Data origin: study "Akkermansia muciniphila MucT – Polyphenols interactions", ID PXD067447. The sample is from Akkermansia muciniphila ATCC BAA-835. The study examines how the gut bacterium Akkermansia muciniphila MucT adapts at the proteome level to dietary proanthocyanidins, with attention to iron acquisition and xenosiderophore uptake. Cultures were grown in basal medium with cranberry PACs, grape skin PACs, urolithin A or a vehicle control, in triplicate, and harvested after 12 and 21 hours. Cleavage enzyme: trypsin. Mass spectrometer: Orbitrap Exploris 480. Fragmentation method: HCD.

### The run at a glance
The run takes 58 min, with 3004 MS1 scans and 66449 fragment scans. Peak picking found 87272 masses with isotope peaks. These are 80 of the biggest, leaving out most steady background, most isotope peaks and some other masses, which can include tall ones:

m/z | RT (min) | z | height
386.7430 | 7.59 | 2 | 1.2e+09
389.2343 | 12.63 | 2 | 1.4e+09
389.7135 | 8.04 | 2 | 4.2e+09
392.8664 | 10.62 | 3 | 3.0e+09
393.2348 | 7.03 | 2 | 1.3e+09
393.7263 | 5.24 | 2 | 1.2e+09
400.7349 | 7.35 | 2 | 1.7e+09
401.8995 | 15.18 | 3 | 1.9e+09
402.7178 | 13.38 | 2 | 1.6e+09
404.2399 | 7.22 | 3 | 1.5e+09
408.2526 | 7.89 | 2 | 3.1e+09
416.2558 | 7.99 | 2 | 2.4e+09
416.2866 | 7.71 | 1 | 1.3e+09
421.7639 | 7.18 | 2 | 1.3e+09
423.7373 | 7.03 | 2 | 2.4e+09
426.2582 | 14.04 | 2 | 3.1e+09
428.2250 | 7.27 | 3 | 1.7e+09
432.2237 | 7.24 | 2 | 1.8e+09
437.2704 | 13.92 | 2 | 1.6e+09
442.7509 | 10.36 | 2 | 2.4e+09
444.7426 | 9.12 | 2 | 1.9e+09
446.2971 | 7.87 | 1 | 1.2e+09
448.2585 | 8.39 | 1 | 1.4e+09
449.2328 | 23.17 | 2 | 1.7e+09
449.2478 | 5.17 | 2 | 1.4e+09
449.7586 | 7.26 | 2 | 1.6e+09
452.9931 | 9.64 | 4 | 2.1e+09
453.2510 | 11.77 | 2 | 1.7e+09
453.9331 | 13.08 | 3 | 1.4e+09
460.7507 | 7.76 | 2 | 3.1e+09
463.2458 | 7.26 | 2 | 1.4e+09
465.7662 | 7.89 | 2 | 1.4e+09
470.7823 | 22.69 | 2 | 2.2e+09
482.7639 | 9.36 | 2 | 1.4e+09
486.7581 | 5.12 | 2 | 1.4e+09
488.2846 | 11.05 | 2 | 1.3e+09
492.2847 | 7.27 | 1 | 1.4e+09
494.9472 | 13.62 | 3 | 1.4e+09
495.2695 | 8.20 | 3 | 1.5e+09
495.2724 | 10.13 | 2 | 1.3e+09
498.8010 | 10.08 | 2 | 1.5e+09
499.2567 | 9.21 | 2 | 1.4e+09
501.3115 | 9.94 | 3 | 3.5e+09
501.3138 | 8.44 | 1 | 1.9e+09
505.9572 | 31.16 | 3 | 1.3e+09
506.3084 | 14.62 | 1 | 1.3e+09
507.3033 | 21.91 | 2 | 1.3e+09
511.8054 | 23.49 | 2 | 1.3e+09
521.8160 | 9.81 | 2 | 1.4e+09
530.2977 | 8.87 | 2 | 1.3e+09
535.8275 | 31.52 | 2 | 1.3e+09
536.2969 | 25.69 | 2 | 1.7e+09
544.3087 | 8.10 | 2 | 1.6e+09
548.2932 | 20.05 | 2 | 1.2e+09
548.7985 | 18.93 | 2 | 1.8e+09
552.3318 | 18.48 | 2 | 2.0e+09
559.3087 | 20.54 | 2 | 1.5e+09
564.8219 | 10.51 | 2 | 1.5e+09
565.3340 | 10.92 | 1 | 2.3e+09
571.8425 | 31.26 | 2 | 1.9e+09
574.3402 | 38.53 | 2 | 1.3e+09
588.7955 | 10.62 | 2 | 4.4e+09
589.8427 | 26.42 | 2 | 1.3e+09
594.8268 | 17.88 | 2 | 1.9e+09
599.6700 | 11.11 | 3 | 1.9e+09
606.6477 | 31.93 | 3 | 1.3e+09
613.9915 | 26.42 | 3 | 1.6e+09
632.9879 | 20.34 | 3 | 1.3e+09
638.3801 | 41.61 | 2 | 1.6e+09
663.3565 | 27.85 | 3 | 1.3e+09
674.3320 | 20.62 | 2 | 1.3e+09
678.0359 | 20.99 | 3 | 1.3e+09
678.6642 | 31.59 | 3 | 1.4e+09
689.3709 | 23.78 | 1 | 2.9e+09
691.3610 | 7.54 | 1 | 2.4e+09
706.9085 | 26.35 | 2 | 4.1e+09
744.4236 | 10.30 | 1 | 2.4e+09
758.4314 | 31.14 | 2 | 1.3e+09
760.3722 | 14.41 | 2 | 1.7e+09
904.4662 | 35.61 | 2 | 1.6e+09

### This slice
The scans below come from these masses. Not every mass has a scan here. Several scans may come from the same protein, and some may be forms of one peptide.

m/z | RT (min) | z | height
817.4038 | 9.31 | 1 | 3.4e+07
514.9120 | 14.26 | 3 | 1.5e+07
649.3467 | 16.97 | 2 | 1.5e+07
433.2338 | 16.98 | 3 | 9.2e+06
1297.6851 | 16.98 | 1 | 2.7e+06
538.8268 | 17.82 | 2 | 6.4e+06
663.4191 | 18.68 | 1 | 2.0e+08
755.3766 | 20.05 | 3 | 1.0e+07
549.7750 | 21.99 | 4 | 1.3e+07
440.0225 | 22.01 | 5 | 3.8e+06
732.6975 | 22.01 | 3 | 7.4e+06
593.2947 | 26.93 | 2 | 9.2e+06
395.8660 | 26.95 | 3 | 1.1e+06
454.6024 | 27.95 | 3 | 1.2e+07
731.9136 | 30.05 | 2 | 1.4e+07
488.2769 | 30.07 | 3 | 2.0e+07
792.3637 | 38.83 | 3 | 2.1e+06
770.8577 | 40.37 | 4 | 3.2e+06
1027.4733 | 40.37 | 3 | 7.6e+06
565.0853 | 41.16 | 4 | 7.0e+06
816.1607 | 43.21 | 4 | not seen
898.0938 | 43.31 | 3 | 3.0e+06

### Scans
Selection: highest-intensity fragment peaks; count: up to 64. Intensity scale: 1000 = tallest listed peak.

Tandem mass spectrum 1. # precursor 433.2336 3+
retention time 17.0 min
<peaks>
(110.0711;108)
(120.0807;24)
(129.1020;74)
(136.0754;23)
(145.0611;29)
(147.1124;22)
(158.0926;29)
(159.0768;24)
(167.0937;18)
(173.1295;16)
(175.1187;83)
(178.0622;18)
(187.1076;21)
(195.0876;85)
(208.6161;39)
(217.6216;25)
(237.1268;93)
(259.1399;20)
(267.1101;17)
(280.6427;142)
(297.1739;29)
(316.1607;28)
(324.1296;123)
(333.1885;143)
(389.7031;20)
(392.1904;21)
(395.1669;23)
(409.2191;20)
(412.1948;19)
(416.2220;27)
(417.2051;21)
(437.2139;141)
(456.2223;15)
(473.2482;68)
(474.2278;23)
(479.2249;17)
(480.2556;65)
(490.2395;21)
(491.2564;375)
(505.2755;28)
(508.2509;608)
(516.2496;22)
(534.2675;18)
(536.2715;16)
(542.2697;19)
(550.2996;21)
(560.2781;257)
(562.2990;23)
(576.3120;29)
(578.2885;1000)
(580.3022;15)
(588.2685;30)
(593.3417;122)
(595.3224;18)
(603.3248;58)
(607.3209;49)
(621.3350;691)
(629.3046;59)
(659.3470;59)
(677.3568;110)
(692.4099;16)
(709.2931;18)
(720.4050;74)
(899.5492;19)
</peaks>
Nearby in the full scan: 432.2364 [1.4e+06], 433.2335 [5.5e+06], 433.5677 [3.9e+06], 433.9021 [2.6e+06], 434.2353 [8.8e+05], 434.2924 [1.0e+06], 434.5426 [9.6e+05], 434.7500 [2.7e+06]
Best match: GHELALVSGTGTR
P(correct): 0.99
Alternatives: none in contention
Identified fragments:
578.2885	y6
621.3350	b6
508.2509	b5
491.2564	y5
560.2781	y6-H2O
333.1885	y3
280.6427	y6-H2O++
437.2139	b4
324.1296	b3
593.3417	a6
677.3568	y7
110.0711	immonium H
237.1268	y5-H2O++
195.0876	b2
175.1187	y1
720.4050	b7
473.2482	y5-H2O
480.2556	a5
659.3470	y7-H2O
603.3248	b6-H2O
208.6161	y4-H2O++
145.0611	SG internal
158.0926	y1-NH3
316.1607	y3-NH3
416.2220	y4-H2O
217.6216	y4++
159.0768	GT internal
474.2278	y5-NH3
187.1076	VS internal
417.2051	y4-NH3
490.2395	b5-H2O
259.1399	y2-NH3
409.2191	a4
167.0937	a2
267.1101	HE internal
692.4099	a7

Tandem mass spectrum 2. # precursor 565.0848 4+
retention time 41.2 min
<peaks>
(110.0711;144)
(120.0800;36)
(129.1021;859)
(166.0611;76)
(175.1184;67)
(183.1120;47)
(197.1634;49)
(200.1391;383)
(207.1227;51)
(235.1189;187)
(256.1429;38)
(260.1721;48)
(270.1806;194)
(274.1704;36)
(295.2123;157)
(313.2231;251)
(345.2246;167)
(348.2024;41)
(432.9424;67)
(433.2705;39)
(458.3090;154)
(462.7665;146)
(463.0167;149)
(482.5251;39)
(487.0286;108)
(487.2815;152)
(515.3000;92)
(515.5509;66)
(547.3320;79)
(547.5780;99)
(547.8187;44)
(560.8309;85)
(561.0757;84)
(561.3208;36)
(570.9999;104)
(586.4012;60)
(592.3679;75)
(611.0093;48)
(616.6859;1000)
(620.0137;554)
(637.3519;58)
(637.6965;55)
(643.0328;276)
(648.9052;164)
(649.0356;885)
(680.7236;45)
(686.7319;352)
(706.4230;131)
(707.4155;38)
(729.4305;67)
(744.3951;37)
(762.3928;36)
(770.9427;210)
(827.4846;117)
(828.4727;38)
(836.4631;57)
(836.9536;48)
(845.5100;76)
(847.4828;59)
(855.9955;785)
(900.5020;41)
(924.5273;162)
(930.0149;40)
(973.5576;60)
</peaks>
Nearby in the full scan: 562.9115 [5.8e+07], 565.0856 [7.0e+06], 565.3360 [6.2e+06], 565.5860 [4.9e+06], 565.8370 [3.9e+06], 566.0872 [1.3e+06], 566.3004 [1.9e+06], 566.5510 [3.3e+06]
Best match: AKLPHGLEDLIRQAEKLGIR
P(correct): 0.99
Alternatives: none in contention
Identified fragments:
616.6859	y16+++
649.0356	y17+++
855.9955	y15++
200.1391	b2
686.7319	y18+++
313.2231	b3
770.9427	y13++
235.1189	PH internal
345.2246	y3
648.9052	y11++
924.5273	y16++
295.2123	b3-H2O
458.3090	y4
487.2815	y17++++ M+1
110.0711	immonium H
706.4230	y12++
827.4846	y14++
487.0286	y17++++
570.9999	y15+++
515.3000	y18++++
560.8309	precursor-NH3++++
547.3320	b5
592.3679	y10++
175.1184	y1
729.4305	y19+++
432.9424	y11+++
515.5509	y18++++ M+1
586.4012	y5
847.4828	y15-NH3++
836.4631	b15++
207.1227	PH-CO internal
183.1120	b2-NH3
348.2024	LPH internal
900.5020	b16++
828.4727	b8-H2O
274.1704	b5++

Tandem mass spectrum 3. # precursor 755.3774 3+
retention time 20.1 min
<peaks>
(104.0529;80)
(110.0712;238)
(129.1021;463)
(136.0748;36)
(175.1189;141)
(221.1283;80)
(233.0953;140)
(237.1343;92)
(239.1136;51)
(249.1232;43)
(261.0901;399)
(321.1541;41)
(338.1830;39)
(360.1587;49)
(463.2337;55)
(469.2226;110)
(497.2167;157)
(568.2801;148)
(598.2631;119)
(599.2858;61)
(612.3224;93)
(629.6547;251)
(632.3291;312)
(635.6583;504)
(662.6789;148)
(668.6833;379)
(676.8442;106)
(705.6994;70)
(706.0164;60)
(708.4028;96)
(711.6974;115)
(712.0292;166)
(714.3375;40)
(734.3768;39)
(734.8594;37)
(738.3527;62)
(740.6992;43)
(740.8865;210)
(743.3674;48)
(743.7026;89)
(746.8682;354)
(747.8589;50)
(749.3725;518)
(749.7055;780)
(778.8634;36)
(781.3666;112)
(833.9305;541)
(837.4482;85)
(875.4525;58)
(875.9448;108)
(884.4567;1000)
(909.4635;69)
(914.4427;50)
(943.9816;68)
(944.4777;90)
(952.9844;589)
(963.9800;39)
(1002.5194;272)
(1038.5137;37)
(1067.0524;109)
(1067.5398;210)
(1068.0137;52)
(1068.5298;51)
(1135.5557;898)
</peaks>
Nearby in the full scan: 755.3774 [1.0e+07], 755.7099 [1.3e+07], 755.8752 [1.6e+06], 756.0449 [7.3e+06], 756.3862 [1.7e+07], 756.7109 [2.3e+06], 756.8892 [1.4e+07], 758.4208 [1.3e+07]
Best match: MEVHTWKERTEEGTLVYR
P(correct): 0.99
Alternatives: none in contention
Identified fragments:
884.4567	y14++
749.7055	precursor-NH3+++
952.9844	y15++
833.9305	y13++
749.3725	precursor-H2O+++
635.6583	y15+++
261.0901	b2
668.6833	y16+++
1002.5194	y16++
110.0712	immonium H
740.8865	y12++
1067.5398	y9
712.0292	y17+++ M+1
497.2167	b4
175.1189	y1
233.0953	a2
598.2631	b5
711.6974	y17+++
469.2226	a4
1067.0524	y17++
875.9448	y14-NH3++
676.8442	y11++
708.4028	y6
612.3224	y10++
237.1343	VH internal
944.4777	y15-NH3++
837.4482	y7
104.0529	immonium M
943.9816	y15-H2O++
875.4525	y14-H2O++
239.1136	HT internal
914.4427	b15++
360.1587	b3
321.1541	y2-NH3
714.3375	b11++
963.9800	b16++
338.1830	y2
778.8634	b12++
136.0748	immonium Y

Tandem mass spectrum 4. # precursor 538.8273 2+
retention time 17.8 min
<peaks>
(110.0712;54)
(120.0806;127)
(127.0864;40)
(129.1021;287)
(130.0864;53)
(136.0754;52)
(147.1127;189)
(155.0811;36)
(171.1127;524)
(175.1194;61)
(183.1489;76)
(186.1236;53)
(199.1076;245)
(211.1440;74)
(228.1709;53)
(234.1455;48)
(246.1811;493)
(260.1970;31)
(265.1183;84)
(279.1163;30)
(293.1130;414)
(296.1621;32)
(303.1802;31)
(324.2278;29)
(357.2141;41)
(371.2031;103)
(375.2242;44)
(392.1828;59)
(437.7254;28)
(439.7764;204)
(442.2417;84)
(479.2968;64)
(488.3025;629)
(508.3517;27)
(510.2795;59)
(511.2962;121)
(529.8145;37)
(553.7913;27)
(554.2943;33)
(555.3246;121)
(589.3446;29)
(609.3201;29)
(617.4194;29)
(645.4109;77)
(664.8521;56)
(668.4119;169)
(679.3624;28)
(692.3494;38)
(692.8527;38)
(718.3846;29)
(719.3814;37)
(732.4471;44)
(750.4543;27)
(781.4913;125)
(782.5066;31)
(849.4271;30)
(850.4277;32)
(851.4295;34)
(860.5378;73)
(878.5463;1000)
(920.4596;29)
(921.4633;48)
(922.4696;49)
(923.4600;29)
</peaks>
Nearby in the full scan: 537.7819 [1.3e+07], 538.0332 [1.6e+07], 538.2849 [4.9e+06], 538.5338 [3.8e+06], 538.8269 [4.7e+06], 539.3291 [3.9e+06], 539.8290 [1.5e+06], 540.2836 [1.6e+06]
Best match: TPPLILAHSK
P(correct): 0.99
Alternatives: none in contention
Identified fragments:
878.5463	y8
488.3025	y9++
171.1127	a2
129.1021	y1-H2O
199.1076	b2
439.7764	y8++
147.1127	y1
668.4119	y6
781.4913	y7
555.3246	y5
371.2031	y3
442.2417	y4
645.4109	PLILAH internal
183.1489	PL-CO internal
211.1440	PL internal
860.5378	y8-H2O
479.2968	y9-H2O++
110.0712	immonium H
130.0864	y1-NH3
234.1455	y2
296.1621	b3
324.2278	PLI internal
508.3517	PLILA internal
Likely interfering peptide: NGERPLVFEGKAMETANKR/4 at m/z 537.53, with y1 175.1194, y5 589.3446, y6 718.3846, y7 849.4271, y8 920.4596

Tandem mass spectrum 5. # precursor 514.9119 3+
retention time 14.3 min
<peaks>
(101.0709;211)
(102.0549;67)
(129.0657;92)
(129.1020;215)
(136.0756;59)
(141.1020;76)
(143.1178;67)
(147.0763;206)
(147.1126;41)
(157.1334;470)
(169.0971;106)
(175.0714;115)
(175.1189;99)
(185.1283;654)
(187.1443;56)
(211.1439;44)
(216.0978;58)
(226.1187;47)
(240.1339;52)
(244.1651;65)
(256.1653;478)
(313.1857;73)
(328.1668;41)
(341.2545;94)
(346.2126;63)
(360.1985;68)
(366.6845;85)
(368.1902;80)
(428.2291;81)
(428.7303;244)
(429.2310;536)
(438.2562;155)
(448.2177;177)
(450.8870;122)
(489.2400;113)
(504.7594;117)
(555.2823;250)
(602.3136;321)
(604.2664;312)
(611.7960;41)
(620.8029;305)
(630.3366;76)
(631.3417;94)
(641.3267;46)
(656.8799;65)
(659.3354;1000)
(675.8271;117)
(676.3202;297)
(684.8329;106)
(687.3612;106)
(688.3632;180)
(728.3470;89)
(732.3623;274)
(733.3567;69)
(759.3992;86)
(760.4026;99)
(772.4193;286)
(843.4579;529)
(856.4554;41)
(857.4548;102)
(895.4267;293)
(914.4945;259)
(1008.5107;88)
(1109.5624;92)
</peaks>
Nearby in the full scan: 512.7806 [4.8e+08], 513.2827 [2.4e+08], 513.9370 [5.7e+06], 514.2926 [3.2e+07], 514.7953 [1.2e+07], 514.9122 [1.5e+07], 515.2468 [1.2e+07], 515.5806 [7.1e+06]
Best match: SSQMTLYKDEQGR
P(correct): 0.99
Alternatives: none in contention
Identified fragments:
604.2664	y5
620.8029	y10++
676.3202	y11-NH3++
895.4267	y7
732.3623	y6
555.2823	y9++
101.0709	immonium Q
147.0763	a2
448.2177	y7++
675.8271	y11-H2O++
504.7594	y8++
175.0714	b2
489.2400	y4
684.8329	y11++
175.1189	y1
1109.5624	y9
728.3470	y12++
1008.5107	y8
366.6845	y6++
360.1985	y3
102.0549	immonium E
136.0756	immonium Y
611.7960	y10-H2O++

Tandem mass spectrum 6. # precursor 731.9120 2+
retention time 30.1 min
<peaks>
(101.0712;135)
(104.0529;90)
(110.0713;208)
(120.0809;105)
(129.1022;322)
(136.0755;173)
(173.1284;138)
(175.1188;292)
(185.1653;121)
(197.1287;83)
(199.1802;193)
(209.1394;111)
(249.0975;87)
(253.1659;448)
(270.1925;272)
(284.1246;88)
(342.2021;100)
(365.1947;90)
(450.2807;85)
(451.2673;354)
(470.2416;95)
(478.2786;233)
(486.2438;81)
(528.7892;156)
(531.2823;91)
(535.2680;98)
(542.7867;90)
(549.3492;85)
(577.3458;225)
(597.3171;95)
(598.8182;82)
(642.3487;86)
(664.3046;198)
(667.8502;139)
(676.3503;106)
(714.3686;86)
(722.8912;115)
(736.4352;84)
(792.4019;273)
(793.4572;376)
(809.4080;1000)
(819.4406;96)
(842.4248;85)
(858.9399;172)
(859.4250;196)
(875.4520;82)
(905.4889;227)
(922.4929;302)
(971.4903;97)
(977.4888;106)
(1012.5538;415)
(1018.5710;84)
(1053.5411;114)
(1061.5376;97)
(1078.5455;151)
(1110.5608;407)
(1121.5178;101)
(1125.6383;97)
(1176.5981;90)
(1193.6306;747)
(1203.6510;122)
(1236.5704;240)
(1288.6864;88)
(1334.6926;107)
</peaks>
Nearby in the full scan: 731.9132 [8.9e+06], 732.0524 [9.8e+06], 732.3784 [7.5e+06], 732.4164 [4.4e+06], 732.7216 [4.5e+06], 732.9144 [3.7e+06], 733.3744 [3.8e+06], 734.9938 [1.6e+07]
Best match: IRPVVQFGDLYR
P(correct): 0.90
Alternatives: none in contention
Identified fragments:
1193.6306	y10
253.1659	b2-NH3
1012.5538	b9
451.2673	y3
175.1188	y1
270.1925	b2
136.0755	immonium Y
101.0712	immonium Q
120.0809	immonium F
1125.6383	b10
597.3171	y10++
1176.5981	y10-NH3
Likely interfering peptide: VIQHVPADMGGALLKETMQR/3 at m/z 732.06, with b4 478.2786, y4 535.2680, b5 577.3458, y5 664.3046, y6 792.4019, y7 905.4889, y8 1018.5710, y11 1203.6510, y12 1334.6926

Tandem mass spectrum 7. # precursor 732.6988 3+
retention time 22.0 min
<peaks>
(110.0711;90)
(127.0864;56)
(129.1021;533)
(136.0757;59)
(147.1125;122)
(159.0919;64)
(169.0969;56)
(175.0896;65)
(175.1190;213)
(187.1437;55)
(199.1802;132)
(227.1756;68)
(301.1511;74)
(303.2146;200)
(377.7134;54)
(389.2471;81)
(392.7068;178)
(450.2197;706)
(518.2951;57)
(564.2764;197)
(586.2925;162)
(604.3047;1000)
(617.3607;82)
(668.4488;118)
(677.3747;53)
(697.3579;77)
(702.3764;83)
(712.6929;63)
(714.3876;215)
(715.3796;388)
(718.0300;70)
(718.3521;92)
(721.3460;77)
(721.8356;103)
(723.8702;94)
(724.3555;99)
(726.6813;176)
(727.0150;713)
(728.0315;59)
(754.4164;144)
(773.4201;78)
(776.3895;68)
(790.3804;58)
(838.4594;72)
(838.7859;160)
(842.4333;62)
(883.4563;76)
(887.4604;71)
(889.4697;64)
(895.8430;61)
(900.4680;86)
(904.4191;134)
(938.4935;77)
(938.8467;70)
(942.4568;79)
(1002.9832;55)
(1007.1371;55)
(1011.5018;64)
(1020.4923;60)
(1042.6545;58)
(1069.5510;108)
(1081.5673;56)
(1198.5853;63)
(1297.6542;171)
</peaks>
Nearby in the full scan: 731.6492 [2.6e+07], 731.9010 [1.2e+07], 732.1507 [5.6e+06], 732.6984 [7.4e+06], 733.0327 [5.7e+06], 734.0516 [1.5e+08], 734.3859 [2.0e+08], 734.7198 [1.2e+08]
Best match: VGRAERDDVEWEHVELTR
P(correct): 0.99
Alternatives: none in contention
Identified fragments:
727.0150	precursor-NH3+++
450.2197	b8++
129.1021	a2
175.1190	y1
564.2764	b10++
392.7068	b7++
726.6813	precursor-H2O+++
1297.6542	y10
754.4164	y6
904.4191	b15++
1069.5510	y8
721.8356	b12++
110.0711	immonium H
617.3607	y5
389.2471	y3
942.4568	y15++
883.4563	y7
159.0919	immonium W
1011.5018	b17++
1198.5853	y9
1020.4923	y16++
518.2951	y4
1002.9832	b17-NH3++
377.7134	y6++

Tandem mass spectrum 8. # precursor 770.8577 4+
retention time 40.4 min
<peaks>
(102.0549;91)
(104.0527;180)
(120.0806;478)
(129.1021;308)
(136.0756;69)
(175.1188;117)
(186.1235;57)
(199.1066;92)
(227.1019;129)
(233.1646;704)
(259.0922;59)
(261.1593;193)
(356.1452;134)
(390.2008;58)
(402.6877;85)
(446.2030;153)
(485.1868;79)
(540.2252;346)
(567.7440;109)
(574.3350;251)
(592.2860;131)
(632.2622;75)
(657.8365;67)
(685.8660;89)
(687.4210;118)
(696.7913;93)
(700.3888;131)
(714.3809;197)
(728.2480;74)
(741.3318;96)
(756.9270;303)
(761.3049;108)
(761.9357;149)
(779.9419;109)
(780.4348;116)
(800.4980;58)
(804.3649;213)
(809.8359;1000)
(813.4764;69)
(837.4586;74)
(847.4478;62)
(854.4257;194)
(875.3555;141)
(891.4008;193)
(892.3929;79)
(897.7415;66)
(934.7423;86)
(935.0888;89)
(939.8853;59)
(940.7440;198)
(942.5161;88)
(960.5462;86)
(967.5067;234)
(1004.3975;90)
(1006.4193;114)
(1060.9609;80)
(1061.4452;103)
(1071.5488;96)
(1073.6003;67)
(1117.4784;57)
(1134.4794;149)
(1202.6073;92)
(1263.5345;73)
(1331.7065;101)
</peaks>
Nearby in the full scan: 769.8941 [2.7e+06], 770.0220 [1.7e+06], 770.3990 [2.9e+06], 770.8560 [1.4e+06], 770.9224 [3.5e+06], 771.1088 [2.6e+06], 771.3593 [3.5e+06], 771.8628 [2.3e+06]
Best match: FIETIDKLLEEMPEEEGADSPDGKCER
P(correct): 0.99
Alternatives: none in contention
Identified fragments:
809.8359	y15++
233.1646	a2
120.0806	immonium F
540.2252	y15+++
804.3649	y7
940.7440	y25+++
891.4008	y8
261.1593	b2
104.0527	immonium M
446.2030	y8++
1134.4794	y11
875.3555	y16++
356.1452	PEE internal
592.2860	y5
227.1019	PE internal
175.1188	y1
1006.4193	y9
567.7440	y11++
761.3049	y14++
1331.7065	b11
696.7913	y13++
199.1066	PE-CO internal
102.0549	immonium E
1004.3975	y18++
942.5161	b8-H2O
960.5462	b8
402.6877	y7++
485.1868	PEEE internal
632.2622	y12++
1263.5345	y12
657.8365	b11-NH3++
897.7415	y24+++
847.4478	b7
259.0922	EE internal
939.8853	y17++
390.2008	b3
1117.4784	y20++
186.1235	GK internal

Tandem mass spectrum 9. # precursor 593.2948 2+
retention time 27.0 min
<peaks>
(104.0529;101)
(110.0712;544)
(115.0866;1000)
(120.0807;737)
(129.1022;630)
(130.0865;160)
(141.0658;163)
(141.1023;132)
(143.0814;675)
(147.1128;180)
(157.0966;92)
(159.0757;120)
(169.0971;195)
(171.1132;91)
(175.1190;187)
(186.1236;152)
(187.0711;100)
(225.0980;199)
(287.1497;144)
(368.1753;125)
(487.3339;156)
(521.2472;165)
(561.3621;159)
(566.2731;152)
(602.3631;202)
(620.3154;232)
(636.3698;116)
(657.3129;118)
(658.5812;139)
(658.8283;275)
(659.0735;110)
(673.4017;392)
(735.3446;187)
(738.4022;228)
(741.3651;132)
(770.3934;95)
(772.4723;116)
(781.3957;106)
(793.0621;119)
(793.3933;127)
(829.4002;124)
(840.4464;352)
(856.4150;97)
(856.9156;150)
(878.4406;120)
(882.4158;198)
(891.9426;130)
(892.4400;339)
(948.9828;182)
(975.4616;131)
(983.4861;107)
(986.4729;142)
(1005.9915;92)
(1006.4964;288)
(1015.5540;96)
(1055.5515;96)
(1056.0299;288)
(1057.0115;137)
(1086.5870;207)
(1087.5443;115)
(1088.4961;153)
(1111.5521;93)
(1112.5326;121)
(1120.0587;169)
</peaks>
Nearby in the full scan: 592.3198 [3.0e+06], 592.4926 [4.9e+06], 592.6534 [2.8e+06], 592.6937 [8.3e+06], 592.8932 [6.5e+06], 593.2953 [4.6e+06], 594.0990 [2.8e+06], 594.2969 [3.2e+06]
Best match: FRFDVAMSGR
P(correct): 0.99
Alternatives: none in contention
Identified fragments:
120.0807	immonium F
620.3154	y6
882.4158	y8
735.3446	y7
175.1190	y1
521.2472	y5
566.2731	b4
287.1497	b2-NH3
368.1753	y7++
104.0529	immonium M
Likely interfering peptide: VGFGFGKANEVADAIRK/3 at m/z 593.66, with y1 147.1128, b2 157.0966, y4 487.3339, y5 602.3631, y6 673.4017, y7 772.4723, y9 1015.5540, y10 1086.5870

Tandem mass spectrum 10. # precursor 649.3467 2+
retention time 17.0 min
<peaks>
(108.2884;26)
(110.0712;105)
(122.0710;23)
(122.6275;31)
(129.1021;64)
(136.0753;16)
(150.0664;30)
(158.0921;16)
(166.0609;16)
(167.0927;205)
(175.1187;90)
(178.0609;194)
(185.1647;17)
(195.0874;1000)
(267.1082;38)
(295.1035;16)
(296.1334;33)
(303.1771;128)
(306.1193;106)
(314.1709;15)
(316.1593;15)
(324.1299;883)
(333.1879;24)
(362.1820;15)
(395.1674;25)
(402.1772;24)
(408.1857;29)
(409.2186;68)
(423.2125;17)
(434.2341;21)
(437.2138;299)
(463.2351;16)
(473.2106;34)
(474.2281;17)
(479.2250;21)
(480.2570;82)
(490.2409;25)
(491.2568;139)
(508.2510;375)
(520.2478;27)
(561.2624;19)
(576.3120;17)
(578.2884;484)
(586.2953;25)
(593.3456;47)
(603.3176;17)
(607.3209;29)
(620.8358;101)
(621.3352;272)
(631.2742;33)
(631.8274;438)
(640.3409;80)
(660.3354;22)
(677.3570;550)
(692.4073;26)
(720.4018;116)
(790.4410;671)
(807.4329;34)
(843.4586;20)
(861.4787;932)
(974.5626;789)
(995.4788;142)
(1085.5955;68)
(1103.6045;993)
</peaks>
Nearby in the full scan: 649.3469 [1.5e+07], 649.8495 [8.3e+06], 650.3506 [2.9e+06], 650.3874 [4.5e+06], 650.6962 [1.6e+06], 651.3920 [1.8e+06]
The same neutral mass as scan 1, at another charge and at about the same time. Shared peaks include scan 1's b5, b6, b7, y1, y3, y5, y6 and y7.
Best match: GHELALVSGTGTR
P(correct): 0.99
Alternatives: none in contention
Identified fragments:
195.0874	b2
1103.6045	y11
861.4787	y9
324.1299	b3
974.5626	y10
790.4410	y8
677.3570	y7
578.2884	y6
508.2510	b5
437.2138	b4
621.3352	b6
167.0927	a2
491.2568	y5
720.4018	b7
306.1193	b3-H2O
110.0712	immonium H
620.8358	y12++
175.1187	y1
480.2570	a5
640.3409	precursor-H2O++
1085.5955	y11-H2O
409.2186	a4
267.1082	HE internal
807.4329	b8
296.1334	a3
692.4073	a7
490.2409	b5-H2O
333.1879	y3
660.3354	y7-NH3
434.2341	y4
561.2624	y6-NH3
474.2281	y5-NH3
158.0921	y1-NH3
316.1593	y3-NH3
314.1709	ELA internal

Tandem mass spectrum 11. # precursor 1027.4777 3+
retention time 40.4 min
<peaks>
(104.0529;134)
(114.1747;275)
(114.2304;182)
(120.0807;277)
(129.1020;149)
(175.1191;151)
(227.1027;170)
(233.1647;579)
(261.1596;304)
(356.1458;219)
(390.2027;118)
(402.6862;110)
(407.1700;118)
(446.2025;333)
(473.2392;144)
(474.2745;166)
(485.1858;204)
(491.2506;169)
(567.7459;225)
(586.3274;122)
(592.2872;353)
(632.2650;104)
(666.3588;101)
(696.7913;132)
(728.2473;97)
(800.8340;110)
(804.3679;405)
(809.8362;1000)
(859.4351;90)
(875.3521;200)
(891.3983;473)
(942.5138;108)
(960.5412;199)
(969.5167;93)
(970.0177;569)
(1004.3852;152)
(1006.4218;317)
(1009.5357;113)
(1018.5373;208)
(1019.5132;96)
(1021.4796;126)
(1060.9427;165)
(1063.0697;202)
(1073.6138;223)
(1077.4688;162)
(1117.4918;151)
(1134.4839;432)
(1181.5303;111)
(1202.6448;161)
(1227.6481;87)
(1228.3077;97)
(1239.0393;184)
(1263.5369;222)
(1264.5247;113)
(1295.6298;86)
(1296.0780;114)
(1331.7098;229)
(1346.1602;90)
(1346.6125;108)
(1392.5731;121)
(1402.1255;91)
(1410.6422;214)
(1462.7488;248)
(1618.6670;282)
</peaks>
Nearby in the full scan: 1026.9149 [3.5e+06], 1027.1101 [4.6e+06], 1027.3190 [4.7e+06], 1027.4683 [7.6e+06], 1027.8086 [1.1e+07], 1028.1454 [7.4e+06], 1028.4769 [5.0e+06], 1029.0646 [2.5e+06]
The same neutral mass as scan 8, in a different charge state and at about the same time. Shared peaks include that scan's y11, y11++, y12, y12++, y13++, y15++, y16++ and y20++.
Best match: FIETIDKLLEEMPEEEGADSPDGKCER
P(correct): 0.99
Alternatives: none in contention
Identified fragments:
809.8362	y15++
233.1647	a2
891.3983	y8
1134.4839	y11
804.3679	y7
592.2872	y5
446.2025	y8++
1006.4218	y9
261.1596	b2
1618.6670	y15
120.0807	immonium F
1462.7488	b12
1331.7098	b11
567.7459	y11++
1263.5369	y12
356.1458	PEE internal
1410.6422	y25++
485.1858	PEEE internal
875.3521	y16++
960.5412	b8
1239.0393	y22++
227.1027	PE internal
491.2506	b4
1060.9427	y19++
1077.4688	y10
1117.4918	y20++
175.1191	y1
473.2392	b4-H2O
104.0529	immonium M
696.7913	y13++
1021.4796	precursor-H2O+++
586.3274	b5-H2O
1392.5731	y13
407.1700	y3
390.2027	b3
1181.5303	y21++
800.8340	y15-H2O++
402.6862	y7++
632.2650	y12++
666.3588	b11++
1402.1255	y25-NH3++

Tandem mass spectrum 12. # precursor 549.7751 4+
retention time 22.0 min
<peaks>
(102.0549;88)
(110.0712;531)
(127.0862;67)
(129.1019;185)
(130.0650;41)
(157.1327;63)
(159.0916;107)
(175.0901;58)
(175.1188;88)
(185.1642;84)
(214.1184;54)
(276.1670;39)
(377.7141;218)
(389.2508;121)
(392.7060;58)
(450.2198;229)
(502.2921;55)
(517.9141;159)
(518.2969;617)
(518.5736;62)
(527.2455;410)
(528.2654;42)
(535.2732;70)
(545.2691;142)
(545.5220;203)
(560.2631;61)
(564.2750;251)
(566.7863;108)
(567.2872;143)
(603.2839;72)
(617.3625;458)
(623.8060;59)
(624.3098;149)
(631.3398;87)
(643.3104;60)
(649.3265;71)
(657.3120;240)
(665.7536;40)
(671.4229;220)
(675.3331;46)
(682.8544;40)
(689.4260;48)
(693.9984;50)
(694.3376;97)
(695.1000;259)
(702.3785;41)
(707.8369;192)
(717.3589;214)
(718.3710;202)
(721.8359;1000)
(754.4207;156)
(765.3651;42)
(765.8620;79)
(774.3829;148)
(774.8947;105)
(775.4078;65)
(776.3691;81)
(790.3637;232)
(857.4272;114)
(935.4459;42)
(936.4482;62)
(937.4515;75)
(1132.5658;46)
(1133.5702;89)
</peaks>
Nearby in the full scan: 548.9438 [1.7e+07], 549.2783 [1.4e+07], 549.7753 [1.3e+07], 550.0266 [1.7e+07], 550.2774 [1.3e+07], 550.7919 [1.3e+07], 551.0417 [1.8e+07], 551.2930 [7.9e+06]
Same neutral mass as scan 7, at another charge and at about the same time. Recurring here: that scan's b10++, b12++, y1, y3, y4, y5, y6 and y6++.
Best match: VGRAERDDVEWEHVELTR
P(correct): 0.99
Alternatives: none in contention
Identified fragments:
721.8359	b12++
518.2969	y4
110.0712	immonium H
617.3625	y5
527.2455	b13+++
564.2750	b10++
657.3120	b11++
790.3637	b13++
450.2198	b8++
377.7141	y6++
545.5220	precursor-NH3++++
129.1019	a2
754.4207	y6
545.2691	precursor-H2O++++
389.2508	y3
159.0916	immonium W
175.1188	y1
102.0549	immonium E
603.2839	b15+++
649.3265	y10++
535.2732	y8++
560.2631	b14+++
392.7060	b7++
276.1670	y2

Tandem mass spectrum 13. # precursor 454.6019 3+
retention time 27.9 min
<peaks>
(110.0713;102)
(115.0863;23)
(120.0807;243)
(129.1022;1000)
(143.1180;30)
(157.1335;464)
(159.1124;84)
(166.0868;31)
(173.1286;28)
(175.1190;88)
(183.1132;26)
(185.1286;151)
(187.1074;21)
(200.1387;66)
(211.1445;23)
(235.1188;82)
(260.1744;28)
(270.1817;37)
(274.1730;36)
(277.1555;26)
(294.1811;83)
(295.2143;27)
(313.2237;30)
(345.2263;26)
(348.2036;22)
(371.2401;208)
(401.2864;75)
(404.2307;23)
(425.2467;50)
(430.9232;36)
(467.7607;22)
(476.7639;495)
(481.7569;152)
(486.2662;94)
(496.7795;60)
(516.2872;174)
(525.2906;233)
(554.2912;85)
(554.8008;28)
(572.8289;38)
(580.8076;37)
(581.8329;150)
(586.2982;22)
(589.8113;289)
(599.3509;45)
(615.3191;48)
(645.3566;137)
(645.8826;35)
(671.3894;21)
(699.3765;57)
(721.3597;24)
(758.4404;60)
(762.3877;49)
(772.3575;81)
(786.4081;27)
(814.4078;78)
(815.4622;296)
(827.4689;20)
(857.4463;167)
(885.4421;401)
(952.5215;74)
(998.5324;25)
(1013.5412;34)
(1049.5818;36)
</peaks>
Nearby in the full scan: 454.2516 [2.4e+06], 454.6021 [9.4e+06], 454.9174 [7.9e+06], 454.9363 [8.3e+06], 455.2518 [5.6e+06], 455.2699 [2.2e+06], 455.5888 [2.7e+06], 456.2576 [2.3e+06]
Relative to scan 2, this peptide measures about 895.53 Da lighter. The peaks in common include scan 2's b2, b3, b5++ and y1. Shifted by that mass, divided by the ion's charge: scan 2's y16++ to 476.7639 (y8++ here), y19+++ to 430.9232 (y11+++ here).
Best match: AKLPHGLEDLIR
P(correct): 0.99
Alternatives: none in contention
Identified fragments:
476.7639	y8++
815.4622	y7
525.2906	y9++
516.2872	y9-H2O++
581.8329	y10++
645.3566	y5
110.0713	immonium H
175.1190	y1
401.2864	y3
952.5215	y8
200.1387	b2
758.4404	y6
572.8289	y10-H2O++
1049.5818	y9
274.1730	b5++
430.9232	y11+++
645.8826	y11++
313.2237	b3
295.2143	b3-H2O
183.1132	b2-NH3
348.2036	LPH internal
467.7607	y8-H2O++

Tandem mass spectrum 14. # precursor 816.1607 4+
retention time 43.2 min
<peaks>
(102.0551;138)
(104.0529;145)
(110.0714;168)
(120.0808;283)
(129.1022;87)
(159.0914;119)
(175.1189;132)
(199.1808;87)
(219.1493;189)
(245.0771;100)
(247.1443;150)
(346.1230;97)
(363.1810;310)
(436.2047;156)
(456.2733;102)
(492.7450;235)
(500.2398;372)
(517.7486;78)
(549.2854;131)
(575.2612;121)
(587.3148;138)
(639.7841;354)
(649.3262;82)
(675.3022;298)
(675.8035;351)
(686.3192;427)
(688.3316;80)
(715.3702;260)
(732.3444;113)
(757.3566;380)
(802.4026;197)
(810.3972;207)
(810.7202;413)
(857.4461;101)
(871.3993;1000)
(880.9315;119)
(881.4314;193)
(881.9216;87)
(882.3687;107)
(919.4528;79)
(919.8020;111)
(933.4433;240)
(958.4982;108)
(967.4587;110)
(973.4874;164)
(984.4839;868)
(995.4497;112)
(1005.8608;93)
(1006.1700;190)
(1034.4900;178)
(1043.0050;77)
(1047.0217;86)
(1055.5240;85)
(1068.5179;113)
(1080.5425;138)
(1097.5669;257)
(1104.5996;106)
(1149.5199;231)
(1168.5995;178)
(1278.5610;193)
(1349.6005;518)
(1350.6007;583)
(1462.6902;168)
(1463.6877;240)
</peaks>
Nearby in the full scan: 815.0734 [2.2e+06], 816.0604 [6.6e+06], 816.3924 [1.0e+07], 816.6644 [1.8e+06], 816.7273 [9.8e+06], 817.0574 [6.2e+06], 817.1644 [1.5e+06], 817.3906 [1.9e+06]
Best match: VFMQWGIGHLFPAISMAAHVTASPNHQTGR
P(correct): 0.70
Alternatives: VFMQWGIGHLFPALSMAAHVTASPNHQTGR (confidence 0.20)
Identified fragments, taking the likeliest candidate:
675.3022	b5-NH3
120.0808	immonium F
1097.5669	b20++
881.4314	y17-NH3++ M+1
219.1493	a2
110.0714	immonium H
973.4874	y19++
247.1443	b2
104.0529	immonium M
175.1189	y1
880.9315	y17-NH3++
159.0914	immonium W
1068.5179	y10
857.4461	y25+++
1047.0217	y20++
649.3262	y19+++
919.4528	b8
Likely interfering peptide: RLWMQSMTDEAILNAWHGMR/3 at m/z 816.06, with y3 363.1810, b3 456.2733, y4 500.2398, b4 587.3148, y5 686.3192, b5 715.3702, y6 757.3566, b6 802.4026, y7 871.3993, b7 933.4433, y8 984.4839, b8 1034.4900, b9 1149.5199, y10 1168.5995, b10 1278.5610, b11 1349.6005, b12 1462.6902

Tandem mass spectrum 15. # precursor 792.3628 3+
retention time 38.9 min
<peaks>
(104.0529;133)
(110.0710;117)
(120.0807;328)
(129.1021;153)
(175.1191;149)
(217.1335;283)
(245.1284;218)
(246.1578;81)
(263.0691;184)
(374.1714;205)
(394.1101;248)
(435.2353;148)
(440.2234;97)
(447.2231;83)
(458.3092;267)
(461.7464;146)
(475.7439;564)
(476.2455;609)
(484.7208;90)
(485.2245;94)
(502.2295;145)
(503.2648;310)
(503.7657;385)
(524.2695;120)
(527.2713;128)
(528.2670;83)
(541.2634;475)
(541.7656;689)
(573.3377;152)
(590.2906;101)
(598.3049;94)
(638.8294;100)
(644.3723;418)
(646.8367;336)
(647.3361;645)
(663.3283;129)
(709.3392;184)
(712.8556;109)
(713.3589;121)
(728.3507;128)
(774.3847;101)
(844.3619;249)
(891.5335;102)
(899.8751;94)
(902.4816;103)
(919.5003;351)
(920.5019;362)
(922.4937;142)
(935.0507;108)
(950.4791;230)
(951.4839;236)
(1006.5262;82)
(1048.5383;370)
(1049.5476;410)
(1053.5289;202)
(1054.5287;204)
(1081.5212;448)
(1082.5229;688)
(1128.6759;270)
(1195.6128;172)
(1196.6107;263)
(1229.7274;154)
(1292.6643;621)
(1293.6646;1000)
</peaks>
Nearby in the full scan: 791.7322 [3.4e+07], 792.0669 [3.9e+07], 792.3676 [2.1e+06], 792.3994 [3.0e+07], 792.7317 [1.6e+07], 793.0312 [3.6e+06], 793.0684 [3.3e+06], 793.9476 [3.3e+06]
Best match: LGFELQPCDMTEEDMVFSKR
P(correct): 0.60
Alternatives: none in contention
Identified fragments:
120.0807	immonium F
844.3619	y14++
175.1191	y1
104.0529	immonium M
899.8751	y15-NH3++
447.2231	b4
Likely interfering peptide: HRDKGDLGAMPFEQFADLVAR/3 at m/z 791.74, with y2 246.1578, y4 458.3092, y5 573.3377, y6 644.3723, b6 709.3392, y8 919.5003, b9 950.4791, y9 1048.5383, b10 1081.5212, y10 1195.6128, y11 1292.6643

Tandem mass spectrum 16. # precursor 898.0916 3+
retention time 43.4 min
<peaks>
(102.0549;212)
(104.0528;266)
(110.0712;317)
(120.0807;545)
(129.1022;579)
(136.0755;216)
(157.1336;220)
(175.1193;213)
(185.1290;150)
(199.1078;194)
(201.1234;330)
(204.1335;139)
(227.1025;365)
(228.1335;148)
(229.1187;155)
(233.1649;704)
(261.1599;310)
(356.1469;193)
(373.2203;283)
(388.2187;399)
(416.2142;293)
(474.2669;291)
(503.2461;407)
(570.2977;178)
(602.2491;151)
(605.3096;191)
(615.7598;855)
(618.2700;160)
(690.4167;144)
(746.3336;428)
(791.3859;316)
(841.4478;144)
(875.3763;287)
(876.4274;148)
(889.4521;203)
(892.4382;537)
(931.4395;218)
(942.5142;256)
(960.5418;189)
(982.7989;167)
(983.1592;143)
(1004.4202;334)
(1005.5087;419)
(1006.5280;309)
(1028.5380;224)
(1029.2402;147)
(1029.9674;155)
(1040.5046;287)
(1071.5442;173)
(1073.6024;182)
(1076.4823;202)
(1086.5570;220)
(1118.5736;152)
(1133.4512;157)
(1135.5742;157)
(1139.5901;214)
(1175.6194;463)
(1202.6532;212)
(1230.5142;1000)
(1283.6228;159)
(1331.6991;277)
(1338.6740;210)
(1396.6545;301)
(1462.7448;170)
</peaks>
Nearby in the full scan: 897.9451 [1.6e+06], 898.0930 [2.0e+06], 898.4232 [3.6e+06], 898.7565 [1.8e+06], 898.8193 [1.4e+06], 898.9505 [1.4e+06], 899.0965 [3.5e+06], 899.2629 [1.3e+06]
Against scan 8, this peptide measures about 388.15 Da lighter. The peaks in common include scan 8's b2, b8 and b11. Shifted by that mass: that scan's y5 to 204.1335 (y2 here), y7 to 416.2142 (y4 here), y8 to 503.2461 (y5 here), y9 to 618.2700 (y6 here), y11 to 746.3336 (y8 here).
Best match: FIETIDKLLEEMPEEEGADSPDGK
P(correct): 0.99
Alternatives: none in contention
Identified fragments:
1230.5142	y12
615.7598	y12++
233.1649	a2
129.1022	y1-H2O
120.0807	immonium F
746.3336	y8
503.2461	y5
1004.4202	y10
261.1599	b2
416.2142	y4
875.3763	y9
1331.6991	b11
104.0528	immonium M
942.5142	b8-H2O
102.0549	immonium E
1202.6532	b10
356.1469	PEE internal
960.5418	b8
1462.7448	b12
618.2700	y6
1133.4512	y11
204.1335	y2
Likely interfering peptide: EVGGNYGLLTWMTPTR/2 at m/z 897.95, with y1 175.1193, b2 229.1187, y3 373.2203, y4 474.2669, y5 605.3096, y6 791.3859, y7 892.4382, y10 1175.6194

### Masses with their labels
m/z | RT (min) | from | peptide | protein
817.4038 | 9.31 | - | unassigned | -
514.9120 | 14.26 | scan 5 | SSQMTLYKDEQGR | Alpha-galactosidase (B2UQF3)
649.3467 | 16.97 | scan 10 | GHELALVSGTGTR | Alpha-galactosidase (B2UQF3)
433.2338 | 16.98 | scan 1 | GHELALVSGTGTR | Alpha-galactosidase (B2UQF3)
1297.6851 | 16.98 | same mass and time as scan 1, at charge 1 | GHELALVSGTGTR | Alpha-galactosidase (B2UQF3)
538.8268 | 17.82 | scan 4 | TPPLILAHSK | Alpha-galactosidase (B2UQF3)
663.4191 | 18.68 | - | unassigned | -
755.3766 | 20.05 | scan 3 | MEVHTWKERTEEGTLVYR | Uncharacterized protein (B2UPD0)
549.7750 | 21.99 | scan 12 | VGRAERDDVEWEHVELTR | Uncharacterized protein (B2UPD0)
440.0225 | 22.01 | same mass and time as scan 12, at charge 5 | VGRAERDDVEWEHVELTR | Uncharacterized protein (B2UPD0)
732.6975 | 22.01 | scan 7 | VGRAERDDVEWEHVELTR | Uncharacterized protein (B2UPD0)
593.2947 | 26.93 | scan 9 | FRFDVAMSGR | Alpha-galactosidase (B2UQF3)
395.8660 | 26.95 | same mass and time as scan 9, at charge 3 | FRFDVAMSGR | Alpha-galactosidase (B2UQF3)
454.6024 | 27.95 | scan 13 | AKLPHGLEDLIR | Alpha-galactosidase (B2UQF3)
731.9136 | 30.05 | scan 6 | IRPVVQFGDLYR | Alpha-galactosidase (B2UQF3)
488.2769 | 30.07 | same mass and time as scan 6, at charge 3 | IRPVVQFGDLYR | Alpha-galactosidase (B2UQF3)
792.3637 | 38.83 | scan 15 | LGFELQPCDMTEEDMVFSKR (uncertain) | Alpha-galactosidase (B2UQF3), if the peptide is right
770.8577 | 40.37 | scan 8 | FIETIDKLLEEMPEEEGADSPDGKCER | Uncharacterized protein (B2UPD0)
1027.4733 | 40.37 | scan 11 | FIETIDKLLEEMPEEEGADSPDGKCER | Uncharacterized protein (B2UPD0)
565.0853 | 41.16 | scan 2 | AKLPHGLEDLIRQAEKLGIR | Alpha-galactosidase (B2UQF3)
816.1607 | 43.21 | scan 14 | VFMQWGIGHLFPAISMAAHVTASPNHQTGR (I or L uncertain) | Alpha-galactosidase (B2UQF3)
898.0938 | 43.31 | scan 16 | FIETIDKLLEEMPEEEGADSPDGK | Uncharacterized protein (B2UPD0)

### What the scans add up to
- Scans 1, 2, 4, 5, 6, 9, 10, 13 and 14: 8 peptides of Alpha-galactosidase (Amuc_0855, B2UQF3). These scans cover residues 12-24, 180-192, 262-271, 359-378, 528-557, 563-572 and 600-611 of its 716 residues. Scan 15 may belong here too.
- Scans 3, 7, 8, 11, 12 and 16: 4 peptides of Uncharacterized protein (Amuc_0570, B2UPD0). These scans cover residues 1-18, 34-51 and 74-100 of its 100 residues.